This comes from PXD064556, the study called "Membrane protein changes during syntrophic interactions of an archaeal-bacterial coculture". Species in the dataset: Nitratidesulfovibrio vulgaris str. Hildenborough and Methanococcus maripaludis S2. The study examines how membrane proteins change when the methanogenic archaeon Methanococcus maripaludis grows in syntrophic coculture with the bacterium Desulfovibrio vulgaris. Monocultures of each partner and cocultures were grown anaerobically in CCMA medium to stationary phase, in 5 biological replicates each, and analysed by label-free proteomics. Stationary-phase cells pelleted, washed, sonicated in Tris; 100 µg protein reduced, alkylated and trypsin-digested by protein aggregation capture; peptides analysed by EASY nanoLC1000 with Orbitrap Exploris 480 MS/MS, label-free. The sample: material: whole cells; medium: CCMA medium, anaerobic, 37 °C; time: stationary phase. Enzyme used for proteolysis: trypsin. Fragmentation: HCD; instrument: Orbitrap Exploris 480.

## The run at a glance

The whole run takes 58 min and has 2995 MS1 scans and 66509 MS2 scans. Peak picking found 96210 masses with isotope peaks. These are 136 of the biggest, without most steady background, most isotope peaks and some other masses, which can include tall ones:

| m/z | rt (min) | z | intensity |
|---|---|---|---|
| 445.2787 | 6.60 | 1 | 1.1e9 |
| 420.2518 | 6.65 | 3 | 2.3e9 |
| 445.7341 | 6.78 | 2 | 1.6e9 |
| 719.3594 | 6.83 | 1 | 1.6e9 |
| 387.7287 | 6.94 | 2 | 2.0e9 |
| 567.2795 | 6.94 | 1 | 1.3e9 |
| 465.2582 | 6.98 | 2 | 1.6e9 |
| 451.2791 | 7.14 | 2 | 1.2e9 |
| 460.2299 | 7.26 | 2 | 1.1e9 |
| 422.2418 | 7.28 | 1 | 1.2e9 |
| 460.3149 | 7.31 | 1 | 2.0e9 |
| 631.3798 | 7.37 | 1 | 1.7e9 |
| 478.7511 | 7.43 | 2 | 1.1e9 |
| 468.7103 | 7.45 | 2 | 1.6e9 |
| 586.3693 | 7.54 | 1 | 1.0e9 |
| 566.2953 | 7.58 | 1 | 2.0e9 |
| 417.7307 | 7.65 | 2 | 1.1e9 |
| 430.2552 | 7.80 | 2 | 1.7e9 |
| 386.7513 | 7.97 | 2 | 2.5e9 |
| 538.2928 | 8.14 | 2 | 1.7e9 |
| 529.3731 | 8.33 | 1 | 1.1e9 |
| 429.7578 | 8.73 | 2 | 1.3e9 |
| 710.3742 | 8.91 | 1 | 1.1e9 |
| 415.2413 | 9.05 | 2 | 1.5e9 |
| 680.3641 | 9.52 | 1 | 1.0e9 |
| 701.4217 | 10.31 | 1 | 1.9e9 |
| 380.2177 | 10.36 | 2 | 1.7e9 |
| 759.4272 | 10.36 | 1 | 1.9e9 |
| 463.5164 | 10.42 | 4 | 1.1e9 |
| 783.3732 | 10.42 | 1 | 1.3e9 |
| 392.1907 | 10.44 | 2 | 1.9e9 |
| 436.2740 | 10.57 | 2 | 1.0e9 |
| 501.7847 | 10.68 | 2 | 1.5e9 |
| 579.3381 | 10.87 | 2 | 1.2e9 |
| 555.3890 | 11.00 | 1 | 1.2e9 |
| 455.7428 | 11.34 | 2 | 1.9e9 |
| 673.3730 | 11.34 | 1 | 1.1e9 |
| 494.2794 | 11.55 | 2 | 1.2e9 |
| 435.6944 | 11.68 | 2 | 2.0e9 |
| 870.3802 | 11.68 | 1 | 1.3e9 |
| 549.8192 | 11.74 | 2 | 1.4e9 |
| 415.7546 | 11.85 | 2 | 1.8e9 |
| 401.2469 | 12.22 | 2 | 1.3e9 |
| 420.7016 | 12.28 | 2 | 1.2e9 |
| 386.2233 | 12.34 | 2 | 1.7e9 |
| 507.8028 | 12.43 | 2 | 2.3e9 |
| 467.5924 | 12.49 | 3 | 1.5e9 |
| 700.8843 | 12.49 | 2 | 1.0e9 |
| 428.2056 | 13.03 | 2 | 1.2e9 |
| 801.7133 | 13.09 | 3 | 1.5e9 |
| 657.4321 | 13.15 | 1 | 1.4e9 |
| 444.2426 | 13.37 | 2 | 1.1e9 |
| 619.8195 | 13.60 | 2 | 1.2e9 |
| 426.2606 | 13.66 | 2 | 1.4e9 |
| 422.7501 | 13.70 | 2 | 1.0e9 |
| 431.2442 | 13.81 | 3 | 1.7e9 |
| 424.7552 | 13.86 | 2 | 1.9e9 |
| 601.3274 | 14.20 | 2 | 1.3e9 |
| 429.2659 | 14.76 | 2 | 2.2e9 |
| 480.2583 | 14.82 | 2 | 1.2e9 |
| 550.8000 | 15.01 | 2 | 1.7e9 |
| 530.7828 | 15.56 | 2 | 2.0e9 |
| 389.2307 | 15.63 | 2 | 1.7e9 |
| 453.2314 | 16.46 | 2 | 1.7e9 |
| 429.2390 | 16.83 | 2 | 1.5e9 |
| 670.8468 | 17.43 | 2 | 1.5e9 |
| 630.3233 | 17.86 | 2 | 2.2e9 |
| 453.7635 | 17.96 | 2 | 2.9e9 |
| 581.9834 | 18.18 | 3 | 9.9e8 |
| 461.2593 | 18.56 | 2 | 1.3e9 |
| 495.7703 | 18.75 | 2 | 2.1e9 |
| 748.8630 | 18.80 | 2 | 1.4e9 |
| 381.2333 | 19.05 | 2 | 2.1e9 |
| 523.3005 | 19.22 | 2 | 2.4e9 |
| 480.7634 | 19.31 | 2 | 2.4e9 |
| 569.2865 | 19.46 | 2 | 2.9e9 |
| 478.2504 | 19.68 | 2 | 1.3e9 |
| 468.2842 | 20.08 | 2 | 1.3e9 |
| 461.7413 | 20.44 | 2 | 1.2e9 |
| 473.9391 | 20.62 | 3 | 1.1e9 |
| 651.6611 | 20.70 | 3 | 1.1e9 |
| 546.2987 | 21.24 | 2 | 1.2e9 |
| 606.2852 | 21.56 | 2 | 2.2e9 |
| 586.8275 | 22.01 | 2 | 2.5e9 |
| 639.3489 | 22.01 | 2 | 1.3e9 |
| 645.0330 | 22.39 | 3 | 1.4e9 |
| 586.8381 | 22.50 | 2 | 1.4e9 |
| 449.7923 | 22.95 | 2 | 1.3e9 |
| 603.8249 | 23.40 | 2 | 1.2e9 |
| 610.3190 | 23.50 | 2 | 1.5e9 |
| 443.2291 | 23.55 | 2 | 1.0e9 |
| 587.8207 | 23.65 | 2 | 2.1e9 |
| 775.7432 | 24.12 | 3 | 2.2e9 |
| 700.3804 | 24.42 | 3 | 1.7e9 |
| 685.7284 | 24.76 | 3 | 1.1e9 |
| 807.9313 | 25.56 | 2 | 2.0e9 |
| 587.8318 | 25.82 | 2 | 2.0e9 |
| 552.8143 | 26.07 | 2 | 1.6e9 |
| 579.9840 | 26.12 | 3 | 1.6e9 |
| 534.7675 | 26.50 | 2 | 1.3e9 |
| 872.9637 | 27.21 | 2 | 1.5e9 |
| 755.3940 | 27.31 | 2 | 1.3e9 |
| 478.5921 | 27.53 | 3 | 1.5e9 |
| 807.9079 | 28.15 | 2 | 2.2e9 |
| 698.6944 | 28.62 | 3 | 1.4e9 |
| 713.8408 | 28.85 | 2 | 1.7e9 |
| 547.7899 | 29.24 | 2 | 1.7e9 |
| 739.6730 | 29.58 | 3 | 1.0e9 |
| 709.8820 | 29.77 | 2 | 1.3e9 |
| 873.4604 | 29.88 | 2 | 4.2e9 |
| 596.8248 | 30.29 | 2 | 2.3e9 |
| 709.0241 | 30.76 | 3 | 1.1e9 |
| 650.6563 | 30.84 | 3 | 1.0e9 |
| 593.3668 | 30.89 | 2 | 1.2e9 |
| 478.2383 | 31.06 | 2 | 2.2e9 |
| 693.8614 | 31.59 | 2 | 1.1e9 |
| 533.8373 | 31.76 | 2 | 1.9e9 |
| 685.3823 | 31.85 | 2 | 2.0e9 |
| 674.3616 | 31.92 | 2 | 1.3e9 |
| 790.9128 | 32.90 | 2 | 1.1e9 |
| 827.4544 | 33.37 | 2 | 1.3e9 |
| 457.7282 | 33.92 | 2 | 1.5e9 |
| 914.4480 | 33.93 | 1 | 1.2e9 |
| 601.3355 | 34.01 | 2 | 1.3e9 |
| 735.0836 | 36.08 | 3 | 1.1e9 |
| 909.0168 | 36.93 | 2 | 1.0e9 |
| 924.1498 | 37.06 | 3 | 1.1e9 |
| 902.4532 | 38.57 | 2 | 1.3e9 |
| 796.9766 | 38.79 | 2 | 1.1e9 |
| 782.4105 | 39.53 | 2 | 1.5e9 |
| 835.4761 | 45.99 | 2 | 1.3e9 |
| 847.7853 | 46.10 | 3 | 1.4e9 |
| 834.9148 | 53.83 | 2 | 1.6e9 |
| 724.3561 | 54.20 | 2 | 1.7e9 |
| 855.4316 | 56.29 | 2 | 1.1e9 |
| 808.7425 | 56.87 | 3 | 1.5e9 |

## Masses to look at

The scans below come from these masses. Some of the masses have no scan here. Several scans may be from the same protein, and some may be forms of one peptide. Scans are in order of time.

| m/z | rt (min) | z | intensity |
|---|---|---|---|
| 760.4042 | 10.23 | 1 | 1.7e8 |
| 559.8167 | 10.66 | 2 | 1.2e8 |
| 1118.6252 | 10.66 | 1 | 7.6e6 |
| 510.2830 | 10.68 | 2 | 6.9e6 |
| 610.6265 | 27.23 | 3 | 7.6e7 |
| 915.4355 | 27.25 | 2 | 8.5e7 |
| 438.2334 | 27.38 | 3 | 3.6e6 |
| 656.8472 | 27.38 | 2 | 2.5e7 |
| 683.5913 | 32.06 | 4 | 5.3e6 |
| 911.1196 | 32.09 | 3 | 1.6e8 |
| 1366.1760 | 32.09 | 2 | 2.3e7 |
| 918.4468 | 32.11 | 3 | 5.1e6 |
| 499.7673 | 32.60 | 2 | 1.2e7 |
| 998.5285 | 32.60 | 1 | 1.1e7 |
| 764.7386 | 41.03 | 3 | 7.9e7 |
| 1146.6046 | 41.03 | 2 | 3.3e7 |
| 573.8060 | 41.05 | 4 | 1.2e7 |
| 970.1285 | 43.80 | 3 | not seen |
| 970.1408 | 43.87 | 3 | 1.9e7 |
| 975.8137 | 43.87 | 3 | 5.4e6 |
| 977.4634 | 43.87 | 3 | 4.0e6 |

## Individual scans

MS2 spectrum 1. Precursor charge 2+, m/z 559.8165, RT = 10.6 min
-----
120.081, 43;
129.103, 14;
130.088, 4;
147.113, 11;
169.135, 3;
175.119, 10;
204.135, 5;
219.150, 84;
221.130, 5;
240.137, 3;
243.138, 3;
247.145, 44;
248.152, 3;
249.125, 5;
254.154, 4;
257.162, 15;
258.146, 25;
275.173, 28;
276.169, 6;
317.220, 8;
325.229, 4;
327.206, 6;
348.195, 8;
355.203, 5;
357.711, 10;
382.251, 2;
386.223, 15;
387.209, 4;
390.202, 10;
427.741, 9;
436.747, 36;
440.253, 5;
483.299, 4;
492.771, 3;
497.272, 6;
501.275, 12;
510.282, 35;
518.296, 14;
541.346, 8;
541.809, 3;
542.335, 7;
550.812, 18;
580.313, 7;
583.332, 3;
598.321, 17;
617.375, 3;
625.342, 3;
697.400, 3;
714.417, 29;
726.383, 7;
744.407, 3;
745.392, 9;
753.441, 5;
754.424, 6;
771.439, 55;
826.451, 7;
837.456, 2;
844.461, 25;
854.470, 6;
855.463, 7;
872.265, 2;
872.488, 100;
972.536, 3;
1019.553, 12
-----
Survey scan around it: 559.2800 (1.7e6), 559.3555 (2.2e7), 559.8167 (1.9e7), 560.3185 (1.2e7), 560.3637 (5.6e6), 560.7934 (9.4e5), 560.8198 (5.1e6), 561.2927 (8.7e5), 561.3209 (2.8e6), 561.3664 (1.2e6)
Fragment matches:
y1 +K	147.113
y2 +Q	275.173
y3 +D	390.202
y4 +K	518.296
y6 +PV	714.417
y6++	357.711
y7 +G	771.439
y7++	386.223
y8 +T	872.488
y8++	436.747
y9 +F	1019.553
y9++	510.282
b2 +VF	247.145
b3 +T	348.195
b8	844.461
y1-H2O	129.103
y1-NH3	130.088
y2-H2O	257.162
y2-NH3	258.146
y8-H2O	854.470
y8-NH3	855.463
y8-H2O++	427.741
b4-H2O	387.209
b6-H2O	583.332
b8-H2O	826.451
a2	219.150
precursor-H2O++	550.812
int(FT-CO)	221.130
int(FT)	249.125
int(PVKD)	440.253
imm F	120.081
Assignment: VFTGPVKDQK
Estimated confidence: firm
Not ruled out: nothing close

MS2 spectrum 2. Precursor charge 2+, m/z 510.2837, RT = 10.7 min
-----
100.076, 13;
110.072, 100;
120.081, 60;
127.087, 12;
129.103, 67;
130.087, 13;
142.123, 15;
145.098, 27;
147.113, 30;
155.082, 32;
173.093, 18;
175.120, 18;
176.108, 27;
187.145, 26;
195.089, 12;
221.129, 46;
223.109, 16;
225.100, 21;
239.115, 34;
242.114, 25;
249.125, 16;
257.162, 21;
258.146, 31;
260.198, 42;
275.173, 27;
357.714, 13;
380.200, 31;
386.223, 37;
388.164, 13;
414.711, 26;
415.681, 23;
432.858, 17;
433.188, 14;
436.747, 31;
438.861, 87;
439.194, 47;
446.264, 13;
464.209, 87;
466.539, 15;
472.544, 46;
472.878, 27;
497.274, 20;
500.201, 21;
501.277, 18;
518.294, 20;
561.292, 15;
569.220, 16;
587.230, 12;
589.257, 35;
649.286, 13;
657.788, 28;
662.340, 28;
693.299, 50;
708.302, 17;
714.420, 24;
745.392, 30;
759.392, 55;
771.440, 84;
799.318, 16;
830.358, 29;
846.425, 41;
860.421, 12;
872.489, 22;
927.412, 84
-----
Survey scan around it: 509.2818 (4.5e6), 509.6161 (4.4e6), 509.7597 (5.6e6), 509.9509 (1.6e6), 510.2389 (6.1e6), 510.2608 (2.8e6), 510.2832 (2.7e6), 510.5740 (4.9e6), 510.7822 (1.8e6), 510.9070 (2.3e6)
Against scan 1, the neutral mass is about 99.07 Da lighter. The two peak together, so the shorter may have broken off the longer in the ion source. Shared peaks include that scan's y2, y4, y6, y6++, y7, y7++, y8 and y8++. Moved by the same mass: that scan's b3 to 249.125 (b2 here), b8 to 745.392 (b7 here).
Fragment matches:
y1 +K	147.113
y2 +Q	275.173
y4 +KD	518.294
y6 +PV	714.420
y6++	357.714
y7 +G	771.440
y7++	386.223
y8 +T	872.489
y8++	436.747
b2 +FT	249.125
b7	745.392
y1-H2O	129.103
y1-NH3	130.087
y2-H2O	257.162
y2-NH3	258.146
a2	221.129
precursor-H2O++	501.277
imm F	120.081
Assignment: FTGPVKDQK
Estimated confidence: firm
Not ruled out: nothing close

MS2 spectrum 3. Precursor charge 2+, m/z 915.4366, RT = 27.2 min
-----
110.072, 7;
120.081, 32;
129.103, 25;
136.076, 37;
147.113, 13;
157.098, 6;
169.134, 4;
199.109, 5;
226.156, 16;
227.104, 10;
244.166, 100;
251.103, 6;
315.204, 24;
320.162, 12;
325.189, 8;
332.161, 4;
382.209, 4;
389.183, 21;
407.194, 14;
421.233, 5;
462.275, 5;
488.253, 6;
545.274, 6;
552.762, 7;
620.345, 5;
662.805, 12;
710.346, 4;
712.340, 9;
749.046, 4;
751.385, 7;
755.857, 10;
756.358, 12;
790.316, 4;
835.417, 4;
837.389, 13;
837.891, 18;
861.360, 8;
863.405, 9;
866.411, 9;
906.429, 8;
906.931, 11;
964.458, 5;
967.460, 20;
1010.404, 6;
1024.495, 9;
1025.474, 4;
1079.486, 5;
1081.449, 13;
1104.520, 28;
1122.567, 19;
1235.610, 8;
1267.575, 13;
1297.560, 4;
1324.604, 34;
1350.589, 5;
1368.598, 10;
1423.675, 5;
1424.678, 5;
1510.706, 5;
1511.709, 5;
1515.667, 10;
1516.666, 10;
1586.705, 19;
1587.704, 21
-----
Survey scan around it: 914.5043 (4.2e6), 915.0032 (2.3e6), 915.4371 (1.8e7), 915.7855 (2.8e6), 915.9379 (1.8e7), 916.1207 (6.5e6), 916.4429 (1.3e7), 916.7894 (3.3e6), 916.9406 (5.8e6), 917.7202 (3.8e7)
Fragment matches:
y1 +K	147.113
y2 +P	244.166
y3 +A	315.204
y4 +F	462.275
y6 +SA	620.345
y7 +M	751.385
y8 +D	866.411
y9 +T	967.460
y10 +H	1104.520
y10++	552.762
y11 +Y	1267.575
y12 +G	1324.604
y12++	662.805
y13 +V	1423.675
y13++	712.340
y14 +S	1510.706
y14++	755.857
y15++ +Y	837.389
b2 +GV	157.098
b3 +Y	320.162
b4 +S	407.194
b8	863.405
b9 +T	964.458
b10 +D	1079.486
b12 +MS	1297.560
b13 +A	1368.598
b14 +F	1515.667
b15 +A	1586.705
y2-H2O	226.156
b4-H2O	389.183
b5-H2O	488.253
b6-H2O	545.274
b13-H2O	1350.589
a2	129.103
a8	835.417
precursor-H2O++	906.429
int(YS)	251.103
imm H	110.072
imm F	120.081
imm Y	136.076
y14++ iso1	756.358
y15++ iso1	837.891
precursor-H2O++ iso1	906.931
y13 iso1	1424.678
y14 iso1	1511.709
b14 iso1	1516.666
b15 iso1	1587.704
Assignment: GVYSVGYHTDMSAFAPK
Estimated confidence: firm
Not ruled out: nothing close

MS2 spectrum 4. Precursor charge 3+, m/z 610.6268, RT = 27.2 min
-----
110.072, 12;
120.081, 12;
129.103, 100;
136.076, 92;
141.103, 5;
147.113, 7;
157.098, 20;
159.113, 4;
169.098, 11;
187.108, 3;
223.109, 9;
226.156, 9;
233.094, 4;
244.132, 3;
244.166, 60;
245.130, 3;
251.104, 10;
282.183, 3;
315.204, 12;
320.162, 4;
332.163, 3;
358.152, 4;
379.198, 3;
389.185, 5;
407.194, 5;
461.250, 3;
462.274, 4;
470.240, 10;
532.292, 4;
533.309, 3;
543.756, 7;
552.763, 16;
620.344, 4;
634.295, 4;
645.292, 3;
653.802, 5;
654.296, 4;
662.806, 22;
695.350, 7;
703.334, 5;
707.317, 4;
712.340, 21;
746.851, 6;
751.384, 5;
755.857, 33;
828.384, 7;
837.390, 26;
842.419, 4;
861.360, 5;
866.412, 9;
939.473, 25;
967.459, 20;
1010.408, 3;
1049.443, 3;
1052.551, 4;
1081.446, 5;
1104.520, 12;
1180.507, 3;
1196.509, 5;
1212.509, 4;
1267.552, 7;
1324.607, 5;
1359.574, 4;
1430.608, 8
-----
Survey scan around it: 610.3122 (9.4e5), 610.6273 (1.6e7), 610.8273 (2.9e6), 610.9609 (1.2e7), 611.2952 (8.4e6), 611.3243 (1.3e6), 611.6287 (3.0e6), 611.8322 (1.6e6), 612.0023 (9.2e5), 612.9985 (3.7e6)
Same neutral mass as scan 3, at another charge and at about the same time. Recurring here: scan 3's y9, y10, y10++, y12, y12++, y13++, y14++ and y15++.
Fragment matches:
y1 +K	147.113
y2 +P	244.166
y3 +A	315.204
y4 +F	462.274
y5 +A	533.309
y6 +S	620.344
y7 +M	751.384
y8 +D	866.412
y9 +T	967.459
y10 +H	1104.520
y10++	552.763
y11++ +Y	634.295
y12 +G	1324.607
y12++	662.806
y13++ +V	712.340
y14++ +S	755.857
y15++ +Y	837.390
b2 +GV	157.098
b3 +Y	320.162
b4 +S	407.194
y2-H2O	226.156
y10-H2O++	543.756
y12-H2O++	653.802
y12-NH3++	654.296
y13-H2O++	703.334
y14-H2O++	746.851
y15-H2O++	828.384
b4-H2O	389.185
a2	129.103
a4	379.198
int(AP-CO)	141.103
int(SV-CO)	159.113
int(AP)	169.098
int(SV)	187.108
int(YS-CO)	223.109
int(YS-H2O)	233.094
int(SVG)	244.132
int(YS)	251.104
int(GYH)	358.152
imm H	110.072
imm F	120.081
imm Y	136.076
Assignment: GVYSVGYHTDMSAFAPK
Estimated confidence: firm
Not ruled out: nothing close

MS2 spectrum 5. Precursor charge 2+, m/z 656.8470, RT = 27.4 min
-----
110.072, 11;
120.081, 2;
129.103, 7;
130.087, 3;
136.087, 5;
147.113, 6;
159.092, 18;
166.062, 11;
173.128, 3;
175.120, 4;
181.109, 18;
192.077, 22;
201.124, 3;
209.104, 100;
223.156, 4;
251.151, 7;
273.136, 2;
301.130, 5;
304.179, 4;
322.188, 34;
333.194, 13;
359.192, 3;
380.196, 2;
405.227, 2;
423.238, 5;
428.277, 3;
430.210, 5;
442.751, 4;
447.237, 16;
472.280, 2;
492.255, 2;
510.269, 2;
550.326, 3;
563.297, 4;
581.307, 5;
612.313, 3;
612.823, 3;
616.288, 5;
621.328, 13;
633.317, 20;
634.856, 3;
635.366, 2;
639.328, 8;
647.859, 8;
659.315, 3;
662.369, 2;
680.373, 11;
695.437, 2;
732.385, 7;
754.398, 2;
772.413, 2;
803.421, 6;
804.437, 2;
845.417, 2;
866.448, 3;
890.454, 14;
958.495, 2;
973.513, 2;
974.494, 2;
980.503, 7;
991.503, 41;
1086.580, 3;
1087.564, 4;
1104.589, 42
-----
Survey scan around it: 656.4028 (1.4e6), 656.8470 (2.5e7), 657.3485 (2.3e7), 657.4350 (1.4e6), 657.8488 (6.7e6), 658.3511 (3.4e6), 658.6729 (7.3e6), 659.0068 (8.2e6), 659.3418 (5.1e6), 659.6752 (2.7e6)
Fragment matches:
y1 +K	147.113
y2 +W	333.194
y3 +N	447.237
y4 +W	633.317
y5 +V	732.385
y6 +A	803.421
y7 +S	890.454
y8 +T	991.503
y9 +L	1104.589
y10++ +H	621.328
b2 +AH	209.104
b3 +L	322.188
b4 +T	423.238
b5 +S	510.269
b6 +A	581.307
b7 +V	680.373
b8 +W	866.448
b9 +N	980.503
y1-H2O	129.103
y1-NH3	130.087
y3-NH3	430.210
y4-NH3	616.288
y9-H2O	1086.580
y9-NH3	1087.564
b3-H2O	304.179
b4-H2O	405.227
b5-H2O	492.255
b6-H2O	563.297
b7-H2O	662.369
a2	181.109
int(HL-CO)	223.156
int(HL)	251.151
int(WN-CO)	273.136
int(WN)	301.130
int(TSAV)	359.192
imm H	110.072
imm W	159.092
Assignment: AHLTSAVWNWK
Estimated confidence: firm
Not ruled out: nothing close

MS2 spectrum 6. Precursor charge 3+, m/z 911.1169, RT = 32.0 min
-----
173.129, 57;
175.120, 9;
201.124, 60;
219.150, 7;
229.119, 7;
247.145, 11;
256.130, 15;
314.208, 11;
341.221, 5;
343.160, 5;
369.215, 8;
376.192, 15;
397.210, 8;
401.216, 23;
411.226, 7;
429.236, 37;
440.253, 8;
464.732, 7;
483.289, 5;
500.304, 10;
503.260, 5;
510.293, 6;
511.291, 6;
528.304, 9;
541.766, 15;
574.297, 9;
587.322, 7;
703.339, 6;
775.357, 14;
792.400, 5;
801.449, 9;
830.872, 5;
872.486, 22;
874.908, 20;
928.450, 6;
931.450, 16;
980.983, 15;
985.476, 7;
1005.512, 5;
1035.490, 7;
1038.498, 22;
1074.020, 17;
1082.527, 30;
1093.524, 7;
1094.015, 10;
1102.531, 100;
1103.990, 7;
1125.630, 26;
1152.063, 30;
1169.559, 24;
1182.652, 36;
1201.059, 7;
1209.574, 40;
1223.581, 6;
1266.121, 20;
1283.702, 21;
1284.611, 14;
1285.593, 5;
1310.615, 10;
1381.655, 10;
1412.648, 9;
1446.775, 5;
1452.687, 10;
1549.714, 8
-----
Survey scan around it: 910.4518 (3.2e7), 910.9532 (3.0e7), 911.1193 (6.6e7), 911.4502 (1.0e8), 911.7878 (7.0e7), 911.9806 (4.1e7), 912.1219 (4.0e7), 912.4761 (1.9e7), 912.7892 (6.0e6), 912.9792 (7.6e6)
Fragment matches:
y1 +R	175.120
y4 +AQE	503.260
y5 +A	574.297
y6 +E	703.339
y8 +PQ	928.450
y8++	464.732
y9 +G	985.476
y10 +P	1082.527
y10++	541.766
y11 +S	1169.559
y13 +QD	1412.648
y14 +H	1549.714
y14++	775.357
y16++ +AQ	874.908
y17++ +I	931.450
y18++ +V	980.983
y19++ +D	1038.498
y20++ +A	1074.020
y21++ +G	1102.531
y22++ +V	1152.063
y23++ +D	1209.574
y24++ +L	1266.121
b2 +SL	201.124
b3 +L	314.208
b4 +D	429.236
b5 +V	528.304
b12	1182.652
y15-NH3++	830.872
y21-H2O++	1093.524
y21-NH3++	1094.015
y23-NH3++	1201.059
b4-H2O	411.226
b5-H2O	510.293
a2	173.129
int(LD)	229.119
Assignment: SLLDVGADVIAQHQDSPGPQEAAQER
Estimated confidence: firm
Not ruled out: nothing close
Apparently also in the isolation window: SPAIAASAM[Oxidation]ATVDELSGGR, 2+, precursor 910.45. Ions: b3 256.130, b4 369.215, b5 440.253, b6 511.291

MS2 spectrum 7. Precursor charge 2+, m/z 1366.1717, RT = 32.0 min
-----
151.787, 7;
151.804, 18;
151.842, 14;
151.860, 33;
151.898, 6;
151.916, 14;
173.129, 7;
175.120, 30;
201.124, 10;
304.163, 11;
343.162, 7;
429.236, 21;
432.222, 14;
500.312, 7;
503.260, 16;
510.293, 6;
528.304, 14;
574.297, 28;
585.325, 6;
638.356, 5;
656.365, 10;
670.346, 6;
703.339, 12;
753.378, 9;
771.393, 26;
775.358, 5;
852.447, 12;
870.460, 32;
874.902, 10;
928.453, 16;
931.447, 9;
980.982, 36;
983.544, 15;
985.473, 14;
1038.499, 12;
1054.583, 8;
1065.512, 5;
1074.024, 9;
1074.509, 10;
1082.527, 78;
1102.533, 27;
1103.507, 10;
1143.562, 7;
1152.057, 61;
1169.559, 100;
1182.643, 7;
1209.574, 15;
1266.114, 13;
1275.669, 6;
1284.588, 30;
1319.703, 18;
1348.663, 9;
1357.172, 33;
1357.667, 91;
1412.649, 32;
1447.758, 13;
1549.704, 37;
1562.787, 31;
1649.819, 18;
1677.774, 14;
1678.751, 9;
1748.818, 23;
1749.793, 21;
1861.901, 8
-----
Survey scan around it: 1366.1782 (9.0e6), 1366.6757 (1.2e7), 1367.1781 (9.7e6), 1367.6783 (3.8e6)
Same neutral mass as scan 6, at another charge and at about the same time. The peaks in common include that scan's y16++, y17++, y18++, y19++, y21++, y22++, y23++ and y24++.
Fragment matches:
y1 +R	175.120
y2 +E	304.163
y3 +Q	432.222
y4 +A	503.260
y5 +A	574.297
y6 +E	703.339
y8 +PQ	928.453
y9 +G	985.473
y10 +P	1082.527
y11 +S	1169.559
y12 +D	1284.588
y13 +Q	1412.649
y14 +H	1549.704
y14++	775.358
y15 +Q	1677.774
y16++ +A	874.902
y17 +I	1861.901
y17++	931.447
y18++ +V	980.982
y19++ +D	1038.499
y21++ +GA	1102.533
y22++ +V	1152.057
y23++ +D	1209.574
y24++ +L	1266.114
b2 +SL	201.124
b4 +LD	429.236
b5 +V	528.304
b6 +G	585.325
b7 +A	656.365
b8 +D	771.393
b9 +V	870.460
b10 +I	983.544
b11 +A	1054.583
b12 +Q	1182.643
b13 +H	1319.703
b14 +Q	1447.758
b15 +D	1562.787
b16 +S	1649.819
b5-H2O	510.293
b7-H2O	638.356
b8-H2O	753.378
b9-H2O	852.447
a2	173.129
a5	500.312
precursor-H2O++	1357.172
precursor-NH3++	1357.667
int(DVGA)	343.162
Assignment: SLLDVGADVIAQHQDSPGPQEAAQER
Estimated confidence: firm
Not ruled out: nothing close

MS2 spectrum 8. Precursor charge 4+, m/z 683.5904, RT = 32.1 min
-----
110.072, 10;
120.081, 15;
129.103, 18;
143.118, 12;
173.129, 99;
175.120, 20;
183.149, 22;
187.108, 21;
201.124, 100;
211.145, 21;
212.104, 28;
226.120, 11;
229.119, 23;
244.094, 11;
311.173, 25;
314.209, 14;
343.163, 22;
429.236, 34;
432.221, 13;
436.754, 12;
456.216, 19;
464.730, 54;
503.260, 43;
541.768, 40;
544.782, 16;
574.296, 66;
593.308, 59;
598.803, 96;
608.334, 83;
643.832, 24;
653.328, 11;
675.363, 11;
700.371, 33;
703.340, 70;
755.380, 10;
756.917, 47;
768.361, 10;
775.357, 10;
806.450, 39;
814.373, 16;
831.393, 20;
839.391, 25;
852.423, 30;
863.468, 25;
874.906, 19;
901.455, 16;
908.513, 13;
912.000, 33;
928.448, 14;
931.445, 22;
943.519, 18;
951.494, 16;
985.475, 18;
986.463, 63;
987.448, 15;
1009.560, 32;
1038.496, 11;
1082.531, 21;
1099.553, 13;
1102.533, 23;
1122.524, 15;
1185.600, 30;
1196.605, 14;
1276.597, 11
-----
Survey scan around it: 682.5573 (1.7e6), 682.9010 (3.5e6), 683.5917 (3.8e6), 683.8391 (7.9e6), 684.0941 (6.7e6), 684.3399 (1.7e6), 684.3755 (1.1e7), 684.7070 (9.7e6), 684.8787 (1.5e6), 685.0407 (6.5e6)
Same neutral mass as scan 6, in a different charge state and at about the same time. The peaks in common include that scan's y9, y10, y10++, y14++, y16++, y17++, y19++ and y21++.
Fragment matches:
y1 +R	175.120
y3 +QE	432.221
y4 +A	503.260
y5 +A	574.296
y6 +E	703.340
y7 +Q	831.393
y8 +P	928.448
y8++	464.730
y9 +G	985.475
y10 +P	1082.531
y10++	541.768
y14++	775.357
y15++ +Q	839.391
y16++ +A	874.906
y17++ +I	931.445
y19++ +DV	1038.496
y21++ +GA	1102.533
b2 +SL	201.124
b3 +L	314.209
b4 +D	429.236
y7-NH3	814.373
y8-NH3++	456.216
a2	173.129
int(PQ)	226.120
int(LD)	229.119
int(QD)	244.094
int(DVGA)	343.163
imm H	110.072
Assignment: SLLDVGADVIAQHQDSPGPQEAAQER
Estimated confidence: firm
Not ruled out: nothing close

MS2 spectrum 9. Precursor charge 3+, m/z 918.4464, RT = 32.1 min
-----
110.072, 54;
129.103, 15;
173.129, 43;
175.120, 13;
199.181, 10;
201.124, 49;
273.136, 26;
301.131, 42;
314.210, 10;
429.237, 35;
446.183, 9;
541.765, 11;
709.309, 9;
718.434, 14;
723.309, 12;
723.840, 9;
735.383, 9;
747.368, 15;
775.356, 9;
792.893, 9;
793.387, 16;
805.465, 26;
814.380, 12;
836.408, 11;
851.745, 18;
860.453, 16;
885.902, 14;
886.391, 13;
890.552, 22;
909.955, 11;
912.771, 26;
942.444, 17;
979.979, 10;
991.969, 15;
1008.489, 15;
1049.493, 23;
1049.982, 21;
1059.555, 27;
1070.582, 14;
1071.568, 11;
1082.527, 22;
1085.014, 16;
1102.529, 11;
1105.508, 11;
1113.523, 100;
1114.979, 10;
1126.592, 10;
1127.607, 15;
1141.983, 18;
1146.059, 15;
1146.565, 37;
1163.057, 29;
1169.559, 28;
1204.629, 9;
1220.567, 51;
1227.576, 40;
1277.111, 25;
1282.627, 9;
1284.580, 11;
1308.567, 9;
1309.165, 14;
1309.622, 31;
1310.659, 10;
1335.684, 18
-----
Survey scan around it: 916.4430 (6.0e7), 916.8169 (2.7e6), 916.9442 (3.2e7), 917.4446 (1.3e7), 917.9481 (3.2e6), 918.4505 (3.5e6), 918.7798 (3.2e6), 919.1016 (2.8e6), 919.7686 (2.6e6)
Fragment matches: none made
Assignment: unknown

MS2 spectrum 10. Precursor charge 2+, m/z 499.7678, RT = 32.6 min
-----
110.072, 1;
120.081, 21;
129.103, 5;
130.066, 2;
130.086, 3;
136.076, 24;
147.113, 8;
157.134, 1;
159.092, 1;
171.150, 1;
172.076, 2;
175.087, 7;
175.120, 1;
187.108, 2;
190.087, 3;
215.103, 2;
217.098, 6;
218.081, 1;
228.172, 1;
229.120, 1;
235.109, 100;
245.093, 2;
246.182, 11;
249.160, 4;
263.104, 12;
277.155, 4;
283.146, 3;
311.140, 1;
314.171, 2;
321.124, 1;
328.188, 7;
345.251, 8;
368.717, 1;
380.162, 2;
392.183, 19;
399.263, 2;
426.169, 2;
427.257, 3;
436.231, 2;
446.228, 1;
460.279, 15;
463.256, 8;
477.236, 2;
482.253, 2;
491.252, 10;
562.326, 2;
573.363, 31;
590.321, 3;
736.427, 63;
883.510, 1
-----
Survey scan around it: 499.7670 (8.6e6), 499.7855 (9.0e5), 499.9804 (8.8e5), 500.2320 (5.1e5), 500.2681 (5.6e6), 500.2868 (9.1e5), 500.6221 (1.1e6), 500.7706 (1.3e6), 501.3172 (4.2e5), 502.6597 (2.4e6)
Fragment matches:
y1 +K	147.113
y2 +V	246.182
y3 +V	345.251
y4 +D	460.279
y5 +L	573.363
y6 +Y	736.427
y6++	368.717
b2 +DF	263.104
b3 +Y	426.169
y1-H2O	129.103
y1-NH3	130.086
y2-H2O	228.172
b2-H2O	245.093
a2	235.109
precursor-NH3++	491.252
int(DV-CO)	187.108
int(DV)	215.103
int(LD)	229.120
int(YL-CO)	249.160
int(YL)	277.155
int(FY-CO)	283.146
int(FY)	311.140
int(DVV)	314.171
int(LDV)	328.188
int(YLD)	392.183
int(LDVV)	427.257
imm F	120.081
imm Y	136.076
Assignment: DFYLDVVK
Estimated confidence: firm
Not ruled out: nothing close

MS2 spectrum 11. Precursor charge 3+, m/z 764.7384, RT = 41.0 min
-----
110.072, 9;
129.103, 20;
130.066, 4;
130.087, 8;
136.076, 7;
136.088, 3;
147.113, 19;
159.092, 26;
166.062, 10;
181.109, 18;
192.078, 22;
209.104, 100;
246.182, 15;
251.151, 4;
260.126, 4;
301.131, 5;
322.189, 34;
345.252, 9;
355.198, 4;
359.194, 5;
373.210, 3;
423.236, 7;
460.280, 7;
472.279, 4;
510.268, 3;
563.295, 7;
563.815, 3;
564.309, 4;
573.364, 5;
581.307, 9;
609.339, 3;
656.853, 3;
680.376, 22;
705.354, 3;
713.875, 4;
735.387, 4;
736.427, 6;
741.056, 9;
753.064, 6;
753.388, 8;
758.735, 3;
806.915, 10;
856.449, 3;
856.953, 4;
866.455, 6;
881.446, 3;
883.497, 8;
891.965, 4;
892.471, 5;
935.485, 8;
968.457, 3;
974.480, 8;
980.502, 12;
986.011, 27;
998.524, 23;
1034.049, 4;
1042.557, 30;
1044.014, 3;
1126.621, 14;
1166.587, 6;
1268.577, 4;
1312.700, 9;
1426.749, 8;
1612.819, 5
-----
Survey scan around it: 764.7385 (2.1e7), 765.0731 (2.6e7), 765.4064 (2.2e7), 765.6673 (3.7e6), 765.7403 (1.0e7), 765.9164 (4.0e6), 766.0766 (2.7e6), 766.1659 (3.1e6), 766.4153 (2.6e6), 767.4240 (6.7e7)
Compared with scan 5, the neutral mass is about 979.51 Da heavier. Shared peaks include scan 5's b3, b4, b5, b6, b7, b8, b9 and y1. Shifted by that mass: scan 5's y2 to 1312.700 (y10 here), y3 to 1426.749 (y11 here), y4 to 1612.819 (y12 here).
Fragment matches:
y1 +K	147.113
y2 +V	246.182
y3 +V	345.252
y4 +D	460.280
y5 +L	573.364
y6 +Y	736.427
y7 +F	883.497
y8 +D	998.524
y9 +K	1126.621
y9++	563.815
y10 +W	1312.700
y10++	656.853
y11 +N	1426.749
y11++	713.875
y12 +W	1612.819
y12++	806.915
y13++ +V	856.449
y14++ +A	891.965
y15++ +S	935.485
y16++ +T	986.011
y17++ +L	1042.557
y18+++ +H	741.056
b2 +AH	209.104
b3 +L	322.189
b4 +T	423.236
b5 +S	510.268
b6 +A	581.307
b7 +V	680.376
b8 +W	866.455
b9 +N	980.502
b10 +W	1166.587
b12++ +KD	705.354
b16++	974.480
y1-H2O	129.103
y1-NH3	130.087
b6-H2O	563.295
a2	181.109
precursor-H2O+++	758.735
int(HL)	251.151
int(TSA)	260.126
int(WN)	301.131
int(TSAV)	359.194
int(LTSA)	373.210
imm H	110.072
imm Y	136.076
imm W	159.092
y13++ iso1	856.953
y14++ iso1	892.471
Assignment: AHLTSAVWNWKDFYLDVVK
Estimated confidence: firm
Not ruled out: nothing close

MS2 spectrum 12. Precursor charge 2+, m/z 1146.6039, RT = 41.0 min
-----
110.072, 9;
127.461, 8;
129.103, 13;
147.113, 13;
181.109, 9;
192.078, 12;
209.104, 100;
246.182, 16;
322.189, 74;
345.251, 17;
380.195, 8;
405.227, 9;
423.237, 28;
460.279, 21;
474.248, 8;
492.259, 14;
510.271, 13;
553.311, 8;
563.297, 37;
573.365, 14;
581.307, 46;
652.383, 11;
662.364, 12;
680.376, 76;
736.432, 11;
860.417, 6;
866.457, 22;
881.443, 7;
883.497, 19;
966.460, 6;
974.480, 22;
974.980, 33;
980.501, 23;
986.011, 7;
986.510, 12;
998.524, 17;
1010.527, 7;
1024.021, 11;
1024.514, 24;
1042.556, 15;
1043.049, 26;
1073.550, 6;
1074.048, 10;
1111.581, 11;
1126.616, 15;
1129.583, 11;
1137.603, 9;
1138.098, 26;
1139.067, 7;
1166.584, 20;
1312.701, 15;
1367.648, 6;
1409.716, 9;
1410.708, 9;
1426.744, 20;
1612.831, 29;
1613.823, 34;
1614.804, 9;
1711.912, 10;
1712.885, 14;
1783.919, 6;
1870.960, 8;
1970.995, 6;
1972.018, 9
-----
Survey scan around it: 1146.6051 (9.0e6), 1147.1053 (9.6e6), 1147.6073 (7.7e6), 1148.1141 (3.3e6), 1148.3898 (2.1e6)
Same neutral mass as scan 11, in a different charge state and at about the same time. The peaks in common include that scan's y7, y8, y9, y10, y11, y12, y16++ and y17++.
Fragment matches:
y1 +K	147.113
y2 +V	246.182
y3 +V	345.251
y4 +D	460.279
y5 +L	573.365
y6 +Y	736.432
y7 +F	883.497
y8 +D	998.524
y9 +K	1126.616
y10 +W	1312.701
y11 +N	1426.744
y12 +W	1612.831
y16++	986.011
y17++ +L	1042.556
b2 +AH	209.104
b3 +L	322.189
b4 +T	423.237
b5 +S	510.271
b6 +A	581.307
b7 +V	680.376
b8 +W	866.457
b9 +N	980.501
b10 +W	1166.584
b12 +KD	1409.716
b14++ +FY	860.417
b16++ +LD	974.480
b17++ +V	1024.021
b18++ +V	1073.550
y1-H2O	129.103
b4-H2O	405.227
b5-H2O	492.259
b6-H2O	563.297
b7-H2O	662.364
a2	181.109
a6	553.311
a7	652.383
precursor-H2O++	1137.603
precursor-NH3++	1138.098
imm H	110.072
b16++ iso1	974.980
y16++ iso1	986.510
b17++ iso1	1024.514
y17++ iso1	1043.049
b18++ iso1	1074.048
b12 iso1	1410.708
y12 iso1	1613.823
Assignment: AHLTSAVWNWKDFYLDVVK
Estimated confidence: firm
Not ruled out: nothing close

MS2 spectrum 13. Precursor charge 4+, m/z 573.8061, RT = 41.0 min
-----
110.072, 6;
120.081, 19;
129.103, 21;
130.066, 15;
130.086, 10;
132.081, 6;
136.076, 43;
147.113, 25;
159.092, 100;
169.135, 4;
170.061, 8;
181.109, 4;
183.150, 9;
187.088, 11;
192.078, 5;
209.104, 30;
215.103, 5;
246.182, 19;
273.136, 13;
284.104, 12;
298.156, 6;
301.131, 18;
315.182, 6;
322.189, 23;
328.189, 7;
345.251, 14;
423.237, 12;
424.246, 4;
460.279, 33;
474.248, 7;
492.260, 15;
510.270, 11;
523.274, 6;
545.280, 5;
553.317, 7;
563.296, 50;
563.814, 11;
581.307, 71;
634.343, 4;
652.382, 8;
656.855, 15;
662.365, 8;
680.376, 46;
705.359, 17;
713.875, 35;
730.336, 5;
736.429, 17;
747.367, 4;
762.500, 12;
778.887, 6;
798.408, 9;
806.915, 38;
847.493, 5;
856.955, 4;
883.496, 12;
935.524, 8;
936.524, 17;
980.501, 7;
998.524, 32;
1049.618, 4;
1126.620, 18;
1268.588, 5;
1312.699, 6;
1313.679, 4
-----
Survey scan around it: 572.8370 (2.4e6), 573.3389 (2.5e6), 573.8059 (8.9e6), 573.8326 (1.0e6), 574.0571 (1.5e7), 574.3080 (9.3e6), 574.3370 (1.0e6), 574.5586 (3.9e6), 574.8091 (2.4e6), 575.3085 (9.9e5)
Same neutral mass as scan 11, in a different charge state and at about the same time. Recurring here: scan 11's y7, y8, y9, y9++, y10, y10++, y11++ and y12++.
Fragment matches:
y1 +K	147.113
y2 +V	246.182
y3 +V	345.251
y4 +D	460.279
y6 +YL	736.429
y7 +F	883.496
y8 +D	998.524
y9 +K	1126.620
y9++	563.814
y10 +W	1312.699
y10++	656.855
y11++ +N	713.875
y12++ +W	806.915
b2 +AH	209.104
b3 +L	322.189
b4 +T	423.237
b5 +S	510.270
b6 +A	581.307
b7 +V	680.376
b9 +WN	980.501
b12++ +WKD	705.359
b13++ +F	778.887
y1-H2O	129.103
y1-NH3	130.086
y12-NH3++	798.408
b5-H2O	492.260
b6-H2O	563.296
b7-H2O	662.365
a2	181.109
a7	652.382
int(DV)	215.103
int(WN-CO)	273.136
int(WN)	301.131
int(WK)	315.182
int(LDV)	328.189
imm H	110.072
imm F	120.081
imm Y	136.076
imm W	159.092
Assignment: AHLTSAVWNWKDFYLDVVK
Estimated confidence: firm
Not ruled out: nothing close

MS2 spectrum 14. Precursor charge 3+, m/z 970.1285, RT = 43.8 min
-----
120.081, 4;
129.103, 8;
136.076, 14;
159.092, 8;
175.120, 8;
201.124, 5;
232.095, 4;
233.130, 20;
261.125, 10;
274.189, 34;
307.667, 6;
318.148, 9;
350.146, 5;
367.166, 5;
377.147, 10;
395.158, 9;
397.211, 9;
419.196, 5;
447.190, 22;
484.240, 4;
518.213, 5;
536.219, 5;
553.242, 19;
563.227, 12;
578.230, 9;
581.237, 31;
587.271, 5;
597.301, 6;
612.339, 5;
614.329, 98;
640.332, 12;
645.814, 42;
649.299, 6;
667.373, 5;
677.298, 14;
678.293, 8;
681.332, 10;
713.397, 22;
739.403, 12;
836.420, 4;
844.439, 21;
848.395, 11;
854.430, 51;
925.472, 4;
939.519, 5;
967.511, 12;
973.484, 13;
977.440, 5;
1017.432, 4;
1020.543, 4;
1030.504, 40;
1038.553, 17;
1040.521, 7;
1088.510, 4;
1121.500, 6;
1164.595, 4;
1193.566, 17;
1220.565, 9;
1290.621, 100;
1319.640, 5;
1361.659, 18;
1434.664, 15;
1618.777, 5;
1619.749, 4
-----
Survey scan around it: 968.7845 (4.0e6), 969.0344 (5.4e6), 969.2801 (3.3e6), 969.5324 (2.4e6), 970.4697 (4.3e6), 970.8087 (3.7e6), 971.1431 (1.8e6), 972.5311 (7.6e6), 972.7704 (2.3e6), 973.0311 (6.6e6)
Fragment matches:
y1 +R	175.120
y2 +V	274.189
y5 +PQD	614.329
y5++	307.667
y6 +V	713.397
y7 +M	844.439
y8 +E	973.484
y9 +G	1030.504
y10 +Y	1193.566
y11 +P	1290.621
y11++	645.814
y12 +A	1361.659
y12++	681.332
y22++	1164.595
b3 +SGS	232.095
b4 +Y	395.158
b5 +W	581.237
b6 +P	678.293
b8 +GI	848.395
b9 +E	977.440
b11 +SG	1121.500
b12 +V	1220.565
b13 +V	1319.640
b14 +D	1434.664
b16 +IA	1618.777
y5-NH3	597.301
y15-NH3++	836.420
b4-H2O	377.147
b5-H2O	563.227
a4	367.166
a5	553.242
int(PY-CO)	233.130
int(PY)	261.125
int(PYG)	318.148
int(PGIE)	397.211
int(PYGE)	447.190
int(PGIES)	484.240
int(PYGEM)	578.230
int(PYGEMV)	677.298
imm Y	136.076
imm W	159.092
Assignment: SGSYWPGIESGVVDIAPYGEMVPQDVR
Estimated confidence: good
Not ruled out: nothing close

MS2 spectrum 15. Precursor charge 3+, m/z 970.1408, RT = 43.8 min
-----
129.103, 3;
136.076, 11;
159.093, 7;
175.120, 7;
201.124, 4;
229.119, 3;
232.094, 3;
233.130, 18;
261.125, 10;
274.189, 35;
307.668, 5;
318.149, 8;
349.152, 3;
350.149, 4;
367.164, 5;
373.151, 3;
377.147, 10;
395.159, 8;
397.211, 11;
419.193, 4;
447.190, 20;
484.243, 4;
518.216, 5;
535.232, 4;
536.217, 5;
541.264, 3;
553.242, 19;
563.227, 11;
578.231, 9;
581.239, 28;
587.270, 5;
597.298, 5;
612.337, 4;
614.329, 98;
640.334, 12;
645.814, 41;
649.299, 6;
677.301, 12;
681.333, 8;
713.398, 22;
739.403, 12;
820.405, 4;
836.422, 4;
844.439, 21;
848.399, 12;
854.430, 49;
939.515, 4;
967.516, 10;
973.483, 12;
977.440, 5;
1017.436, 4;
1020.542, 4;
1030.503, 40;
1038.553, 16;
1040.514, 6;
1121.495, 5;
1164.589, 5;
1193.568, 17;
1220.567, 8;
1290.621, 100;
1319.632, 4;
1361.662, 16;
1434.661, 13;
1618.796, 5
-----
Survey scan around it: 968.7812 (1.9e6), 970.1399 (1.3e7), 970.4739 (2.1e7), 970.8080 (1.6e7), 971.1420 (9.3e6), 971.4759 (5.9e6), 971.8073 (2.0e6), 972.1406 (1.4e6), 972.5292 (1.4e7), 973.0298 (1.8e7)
Same precursor as scan 14 and at about the same time. Shared peaks include scan 14's y8, y9, y10, y11, y11++, y12, y12++ and y22++.
Fragment matches:
y1 +R	175.120
y2 +V	274.189
y5 +PQD	614.329
y5++	307.668
y6 +V	713.398
y7 +M	844.439
y8 +E	973.483
y9 +G	1030.503
y10 +Y	1193.568
y11 +P	1290.621
y11++	645.814
y12 +A	1361.662
y12++	681.333
y22++	1164.589
b3 +SGS	232.094
b4 +Y	395.159
b5 +W	581.239
b8 +PGI	848.399
b9 +E	977.440
b11 +SG	1121.495
b12 +V	1220.567
b13 +V	1319.632
b14 +D	1434.661
b16 +IA	1618.796
y5-NH3	597.298
b4-H2O	377.147
b5-H2O	563.227
a4	367.164
a5	553.242
a8	820.405
int(DI-CO)	201.124
int(DI)	229.119
int(PY-CO)	233.130
int(PY)	261.125
int(PYG)	318.149
int(YW)	350.149
int(PGIE)	397.211
int(PYGE)	447.190
int(PGIES)	484.243
int(PGIESG)	541.264
int(PYGEM)	578.231
int(PYGEMV)	677.301
imm Y	136.076
imm W	159.093
Assignment: SGSYWPGIESGVVDIAPYGEMVPQDVR
Estimated confidence: firm
Not ruled out: nothing close

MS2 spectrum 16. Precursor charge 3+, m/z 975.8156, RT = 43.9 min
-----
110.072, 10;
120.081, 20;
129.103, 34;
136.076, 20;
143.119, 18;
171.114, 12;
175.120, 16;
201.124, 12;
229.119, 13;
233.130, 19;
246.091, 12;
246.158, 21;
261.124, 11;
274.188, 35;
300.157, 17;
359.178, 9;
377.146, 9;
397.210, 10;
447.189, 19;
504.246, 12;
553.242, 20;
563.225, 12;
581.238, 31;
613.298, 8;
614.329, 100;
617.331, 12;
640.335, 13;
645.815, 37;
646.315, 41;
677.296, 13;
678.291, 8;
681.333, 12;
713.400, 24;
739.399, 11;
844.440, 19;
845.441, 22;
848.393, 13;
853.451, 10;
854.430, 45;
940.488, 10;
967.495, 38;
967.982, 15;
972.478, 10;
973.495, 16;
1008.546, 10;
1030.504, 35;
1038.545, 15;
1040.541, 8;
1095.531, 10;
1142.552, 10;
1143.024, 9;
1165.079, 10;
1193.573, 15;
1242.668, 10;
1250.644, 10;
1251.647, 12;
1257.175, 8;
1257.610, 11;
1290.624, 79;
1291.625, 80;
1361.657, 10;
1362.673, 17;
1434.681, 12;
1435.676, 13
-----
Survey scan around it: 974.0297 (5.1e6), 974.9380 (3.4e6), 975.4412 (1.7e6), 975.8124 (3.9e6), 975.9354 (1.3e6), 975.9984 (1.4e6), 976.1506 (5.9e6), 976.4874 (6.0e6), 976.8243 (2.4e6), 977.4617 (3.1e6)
Fragment matches:
y1 +R	175.120
y2 +V	274.188
y5 +PQD	614.329
y6 +V	713.400
y7 +M	844.440
y9 +GE	1030.504
y10 +Y	1193.573
y11 +P	1290.624
y11++	645.815
y12 +A	1361.657
y12++	681.333
b5	581.238
b4-H2O	377.146
b5-H2O	563.225
a5	553.242
int(GIE)	300.157
int(DIAP)	397.210
int(PYGE)	447.189
int(PYGEMV)	677.296
imm Y	136.076
y11++ iso1	646.315
y7 iso1	845.441
y11 iso1	1291.625
Assignment: SGSYWP[Oxidation]GIESGVVDIAPYGEMVPQDVR as its M+1 isotope
Estimated confidence: good
Not ruled out: nothing close

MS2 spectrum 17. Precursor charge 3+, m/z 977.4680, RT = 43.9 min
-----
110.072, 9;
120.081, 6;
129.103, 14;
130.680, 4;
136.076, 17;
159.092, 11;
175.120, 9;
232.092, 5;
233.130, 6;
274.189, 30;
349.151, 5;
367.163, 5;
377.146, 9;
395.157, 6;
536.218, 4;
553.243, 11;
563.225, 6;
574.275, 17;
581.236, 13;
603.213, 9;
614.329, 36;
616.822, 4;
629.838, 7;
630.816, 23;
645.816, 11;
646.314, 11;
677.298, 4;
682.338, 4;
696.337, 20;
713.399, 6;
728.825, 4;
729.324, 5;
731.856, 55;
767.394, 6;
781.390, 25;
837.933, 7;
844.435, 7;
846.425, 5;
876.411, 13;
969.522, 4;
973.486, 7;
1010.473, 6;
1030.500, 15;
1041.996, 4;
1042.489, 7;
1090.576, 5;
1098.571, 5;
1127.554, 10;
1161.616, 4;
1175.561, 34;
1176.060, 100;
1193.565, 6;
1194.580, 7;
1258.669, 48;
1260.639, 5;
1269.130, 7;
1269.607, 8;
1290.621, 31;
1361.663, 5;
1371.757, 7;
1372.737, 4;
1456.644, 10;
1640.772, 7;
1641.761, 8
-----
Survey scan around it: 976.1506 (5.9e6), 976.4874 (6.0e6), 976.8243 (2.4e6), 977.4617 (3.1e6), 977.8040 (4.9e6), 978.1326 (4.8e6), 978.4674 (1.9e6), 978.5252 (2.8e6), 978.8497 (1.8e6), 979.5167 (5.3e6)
Relative to scan 15, the neutral mass is about 21.98 Da heavier. The peaks in common include scan 15's y6, y7, y8, y9, y10, y11, y11++ and y12. Shifted by that mass, divided by the ion's charge: that scan's b14 to 1456.644, b16 to 1640.772, y22++ to 1175.561.
Fragment matches:
y1 +R	175.120
y2 +V	274.189
y5 +PQD	614.329
y6 +V	713.399
y7 +M	844.435
y8 +E	973.486
y9 +G	1030.500
y10 +Y	1193.565
y11 +P	1290.621
y11++	645.816
y12 +A	1361.663
y19++	1041.996
y22++ +PGI	1175.561
b3 +SGS	232.092
b4 +Y	395.157
b5 +W	581.236
b14	1456.644
b16 +IA	1640.772
b4-H2O	377.146
b5-H2O	563.225
a4	367.163
a5	553.243
int(PYGEMV)	677.298
imm Y	136.076
imm W	159.092
y11++ iso1	646.314
y19++ iso1	1042.489
b16 iso1	1641.761
Assignment: SGSYWPGIESGVVDIAPYGEMVPQDVR and a sodium ion in place of a proton (+21.982 Da), position not fixed by the fragments
Estimated confidence: good
Not ruled out: nothing close

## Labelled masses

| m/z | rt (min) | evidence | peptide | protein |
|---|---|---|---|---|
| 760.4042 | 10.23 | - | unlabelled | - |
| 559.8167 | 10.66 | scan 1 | VFTGPVKDQK | Membrane protein, Bmp family (Q72D62) |
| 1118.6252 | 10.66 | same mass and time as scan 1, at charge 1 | VFTGPVKDQK | Membrane protein, Bmp family (Q72D62) |
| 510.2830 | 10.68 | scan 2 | FTGPVKDQK | Membrane protein, Bmp family (Q72D62) |
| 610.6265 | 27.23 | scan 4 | GVYSVGYHTDMSAFAPK | Membrane protein, Bmp family (Q72D62) |
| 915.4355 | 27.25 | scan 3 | GVYSVGYHTDMSAFAPK | Membrane protein, Bmp family (Q72D62) |
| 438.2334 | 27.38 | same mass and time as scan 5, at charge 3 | AHLTSAVWNWK | Membrane protein, Bmp family (Q72D62) |
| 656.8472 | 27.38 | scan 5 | AHLTSAVWNWK | Membrane protein, Bmp family (Q72D62) |
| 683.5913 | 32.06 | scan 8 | SLLDVGADVIAQHQDSPGPQEAAQER | Membrane protein, Bmp family (Q72D62) |
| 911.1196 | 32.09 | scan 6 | SLLDVGADVIAQHQDSPGPQEAAQER | Membrane protein, Bmp family (Q72D62) |
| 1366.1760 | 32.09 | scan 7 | SLLDVGADVIAQHQDSPGPQEAAQER | Membrane protein, Bmp family (Q72D62) |
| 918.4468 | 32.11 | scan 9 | unlabelled | - |
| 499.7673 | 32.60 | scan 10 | DFYLDVVK | Membrane protein, Bmp family (Q72D62) |
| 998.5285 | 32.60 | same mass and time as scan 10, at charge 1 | DFYLDVVK | Membrane protein, Bmp family (Q72D62) |
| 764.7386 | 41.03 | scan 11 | AHLTSAVWNWKDFYLDVVK | Membrane protein, Bmp family (Q72D62) |
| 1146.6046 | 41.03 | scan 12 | AHLTSAVWNWKDFYLDVVK | Membrane protein, Bmp family (Q72D62) |
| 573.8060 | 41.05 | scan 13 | AHLTSAVWNWKDFYLDVVK | Membrane protein, Bmp family (Q72D62) |
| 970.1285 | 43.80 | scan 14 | SGSYWPGIESGVVDIAPYGEMVPQDVR | Membrane protein, Bmp family (Q72D62) |
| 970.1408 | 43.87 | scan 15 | SGSYWPGIESGVVDIAPYGEMVPQDVR | Membrane protein, Bmp family (Q72D62) |
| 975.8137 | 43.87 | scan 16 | SGSYWP[Oxidation]GIESGVVDIAPYGEMVPQDVR as its M+1 isotope | Membrane protein, Bmp family (Q72D62) |
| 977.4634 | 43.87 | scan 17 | SGSYWPGIESGVVDIAPYGEMVPQDVR with a sodium ion in place of a proton (+21.982 Da) (unlocalised) | Membrane protein, Bmp family (Q72D62) |

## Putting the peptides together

- Scans 1, 2, 3, 4, 5, 6, 7, 8, 10, 11, 12, 13, 14, 15, 16 and 17: 8 peptides of Membrane protein, Bmp family (DVU_1067, Q72D62, Nitratidesulfovibrio vulgaris). These scans cover residues 229-290, 299-325 and 342-351 of its 382 residues.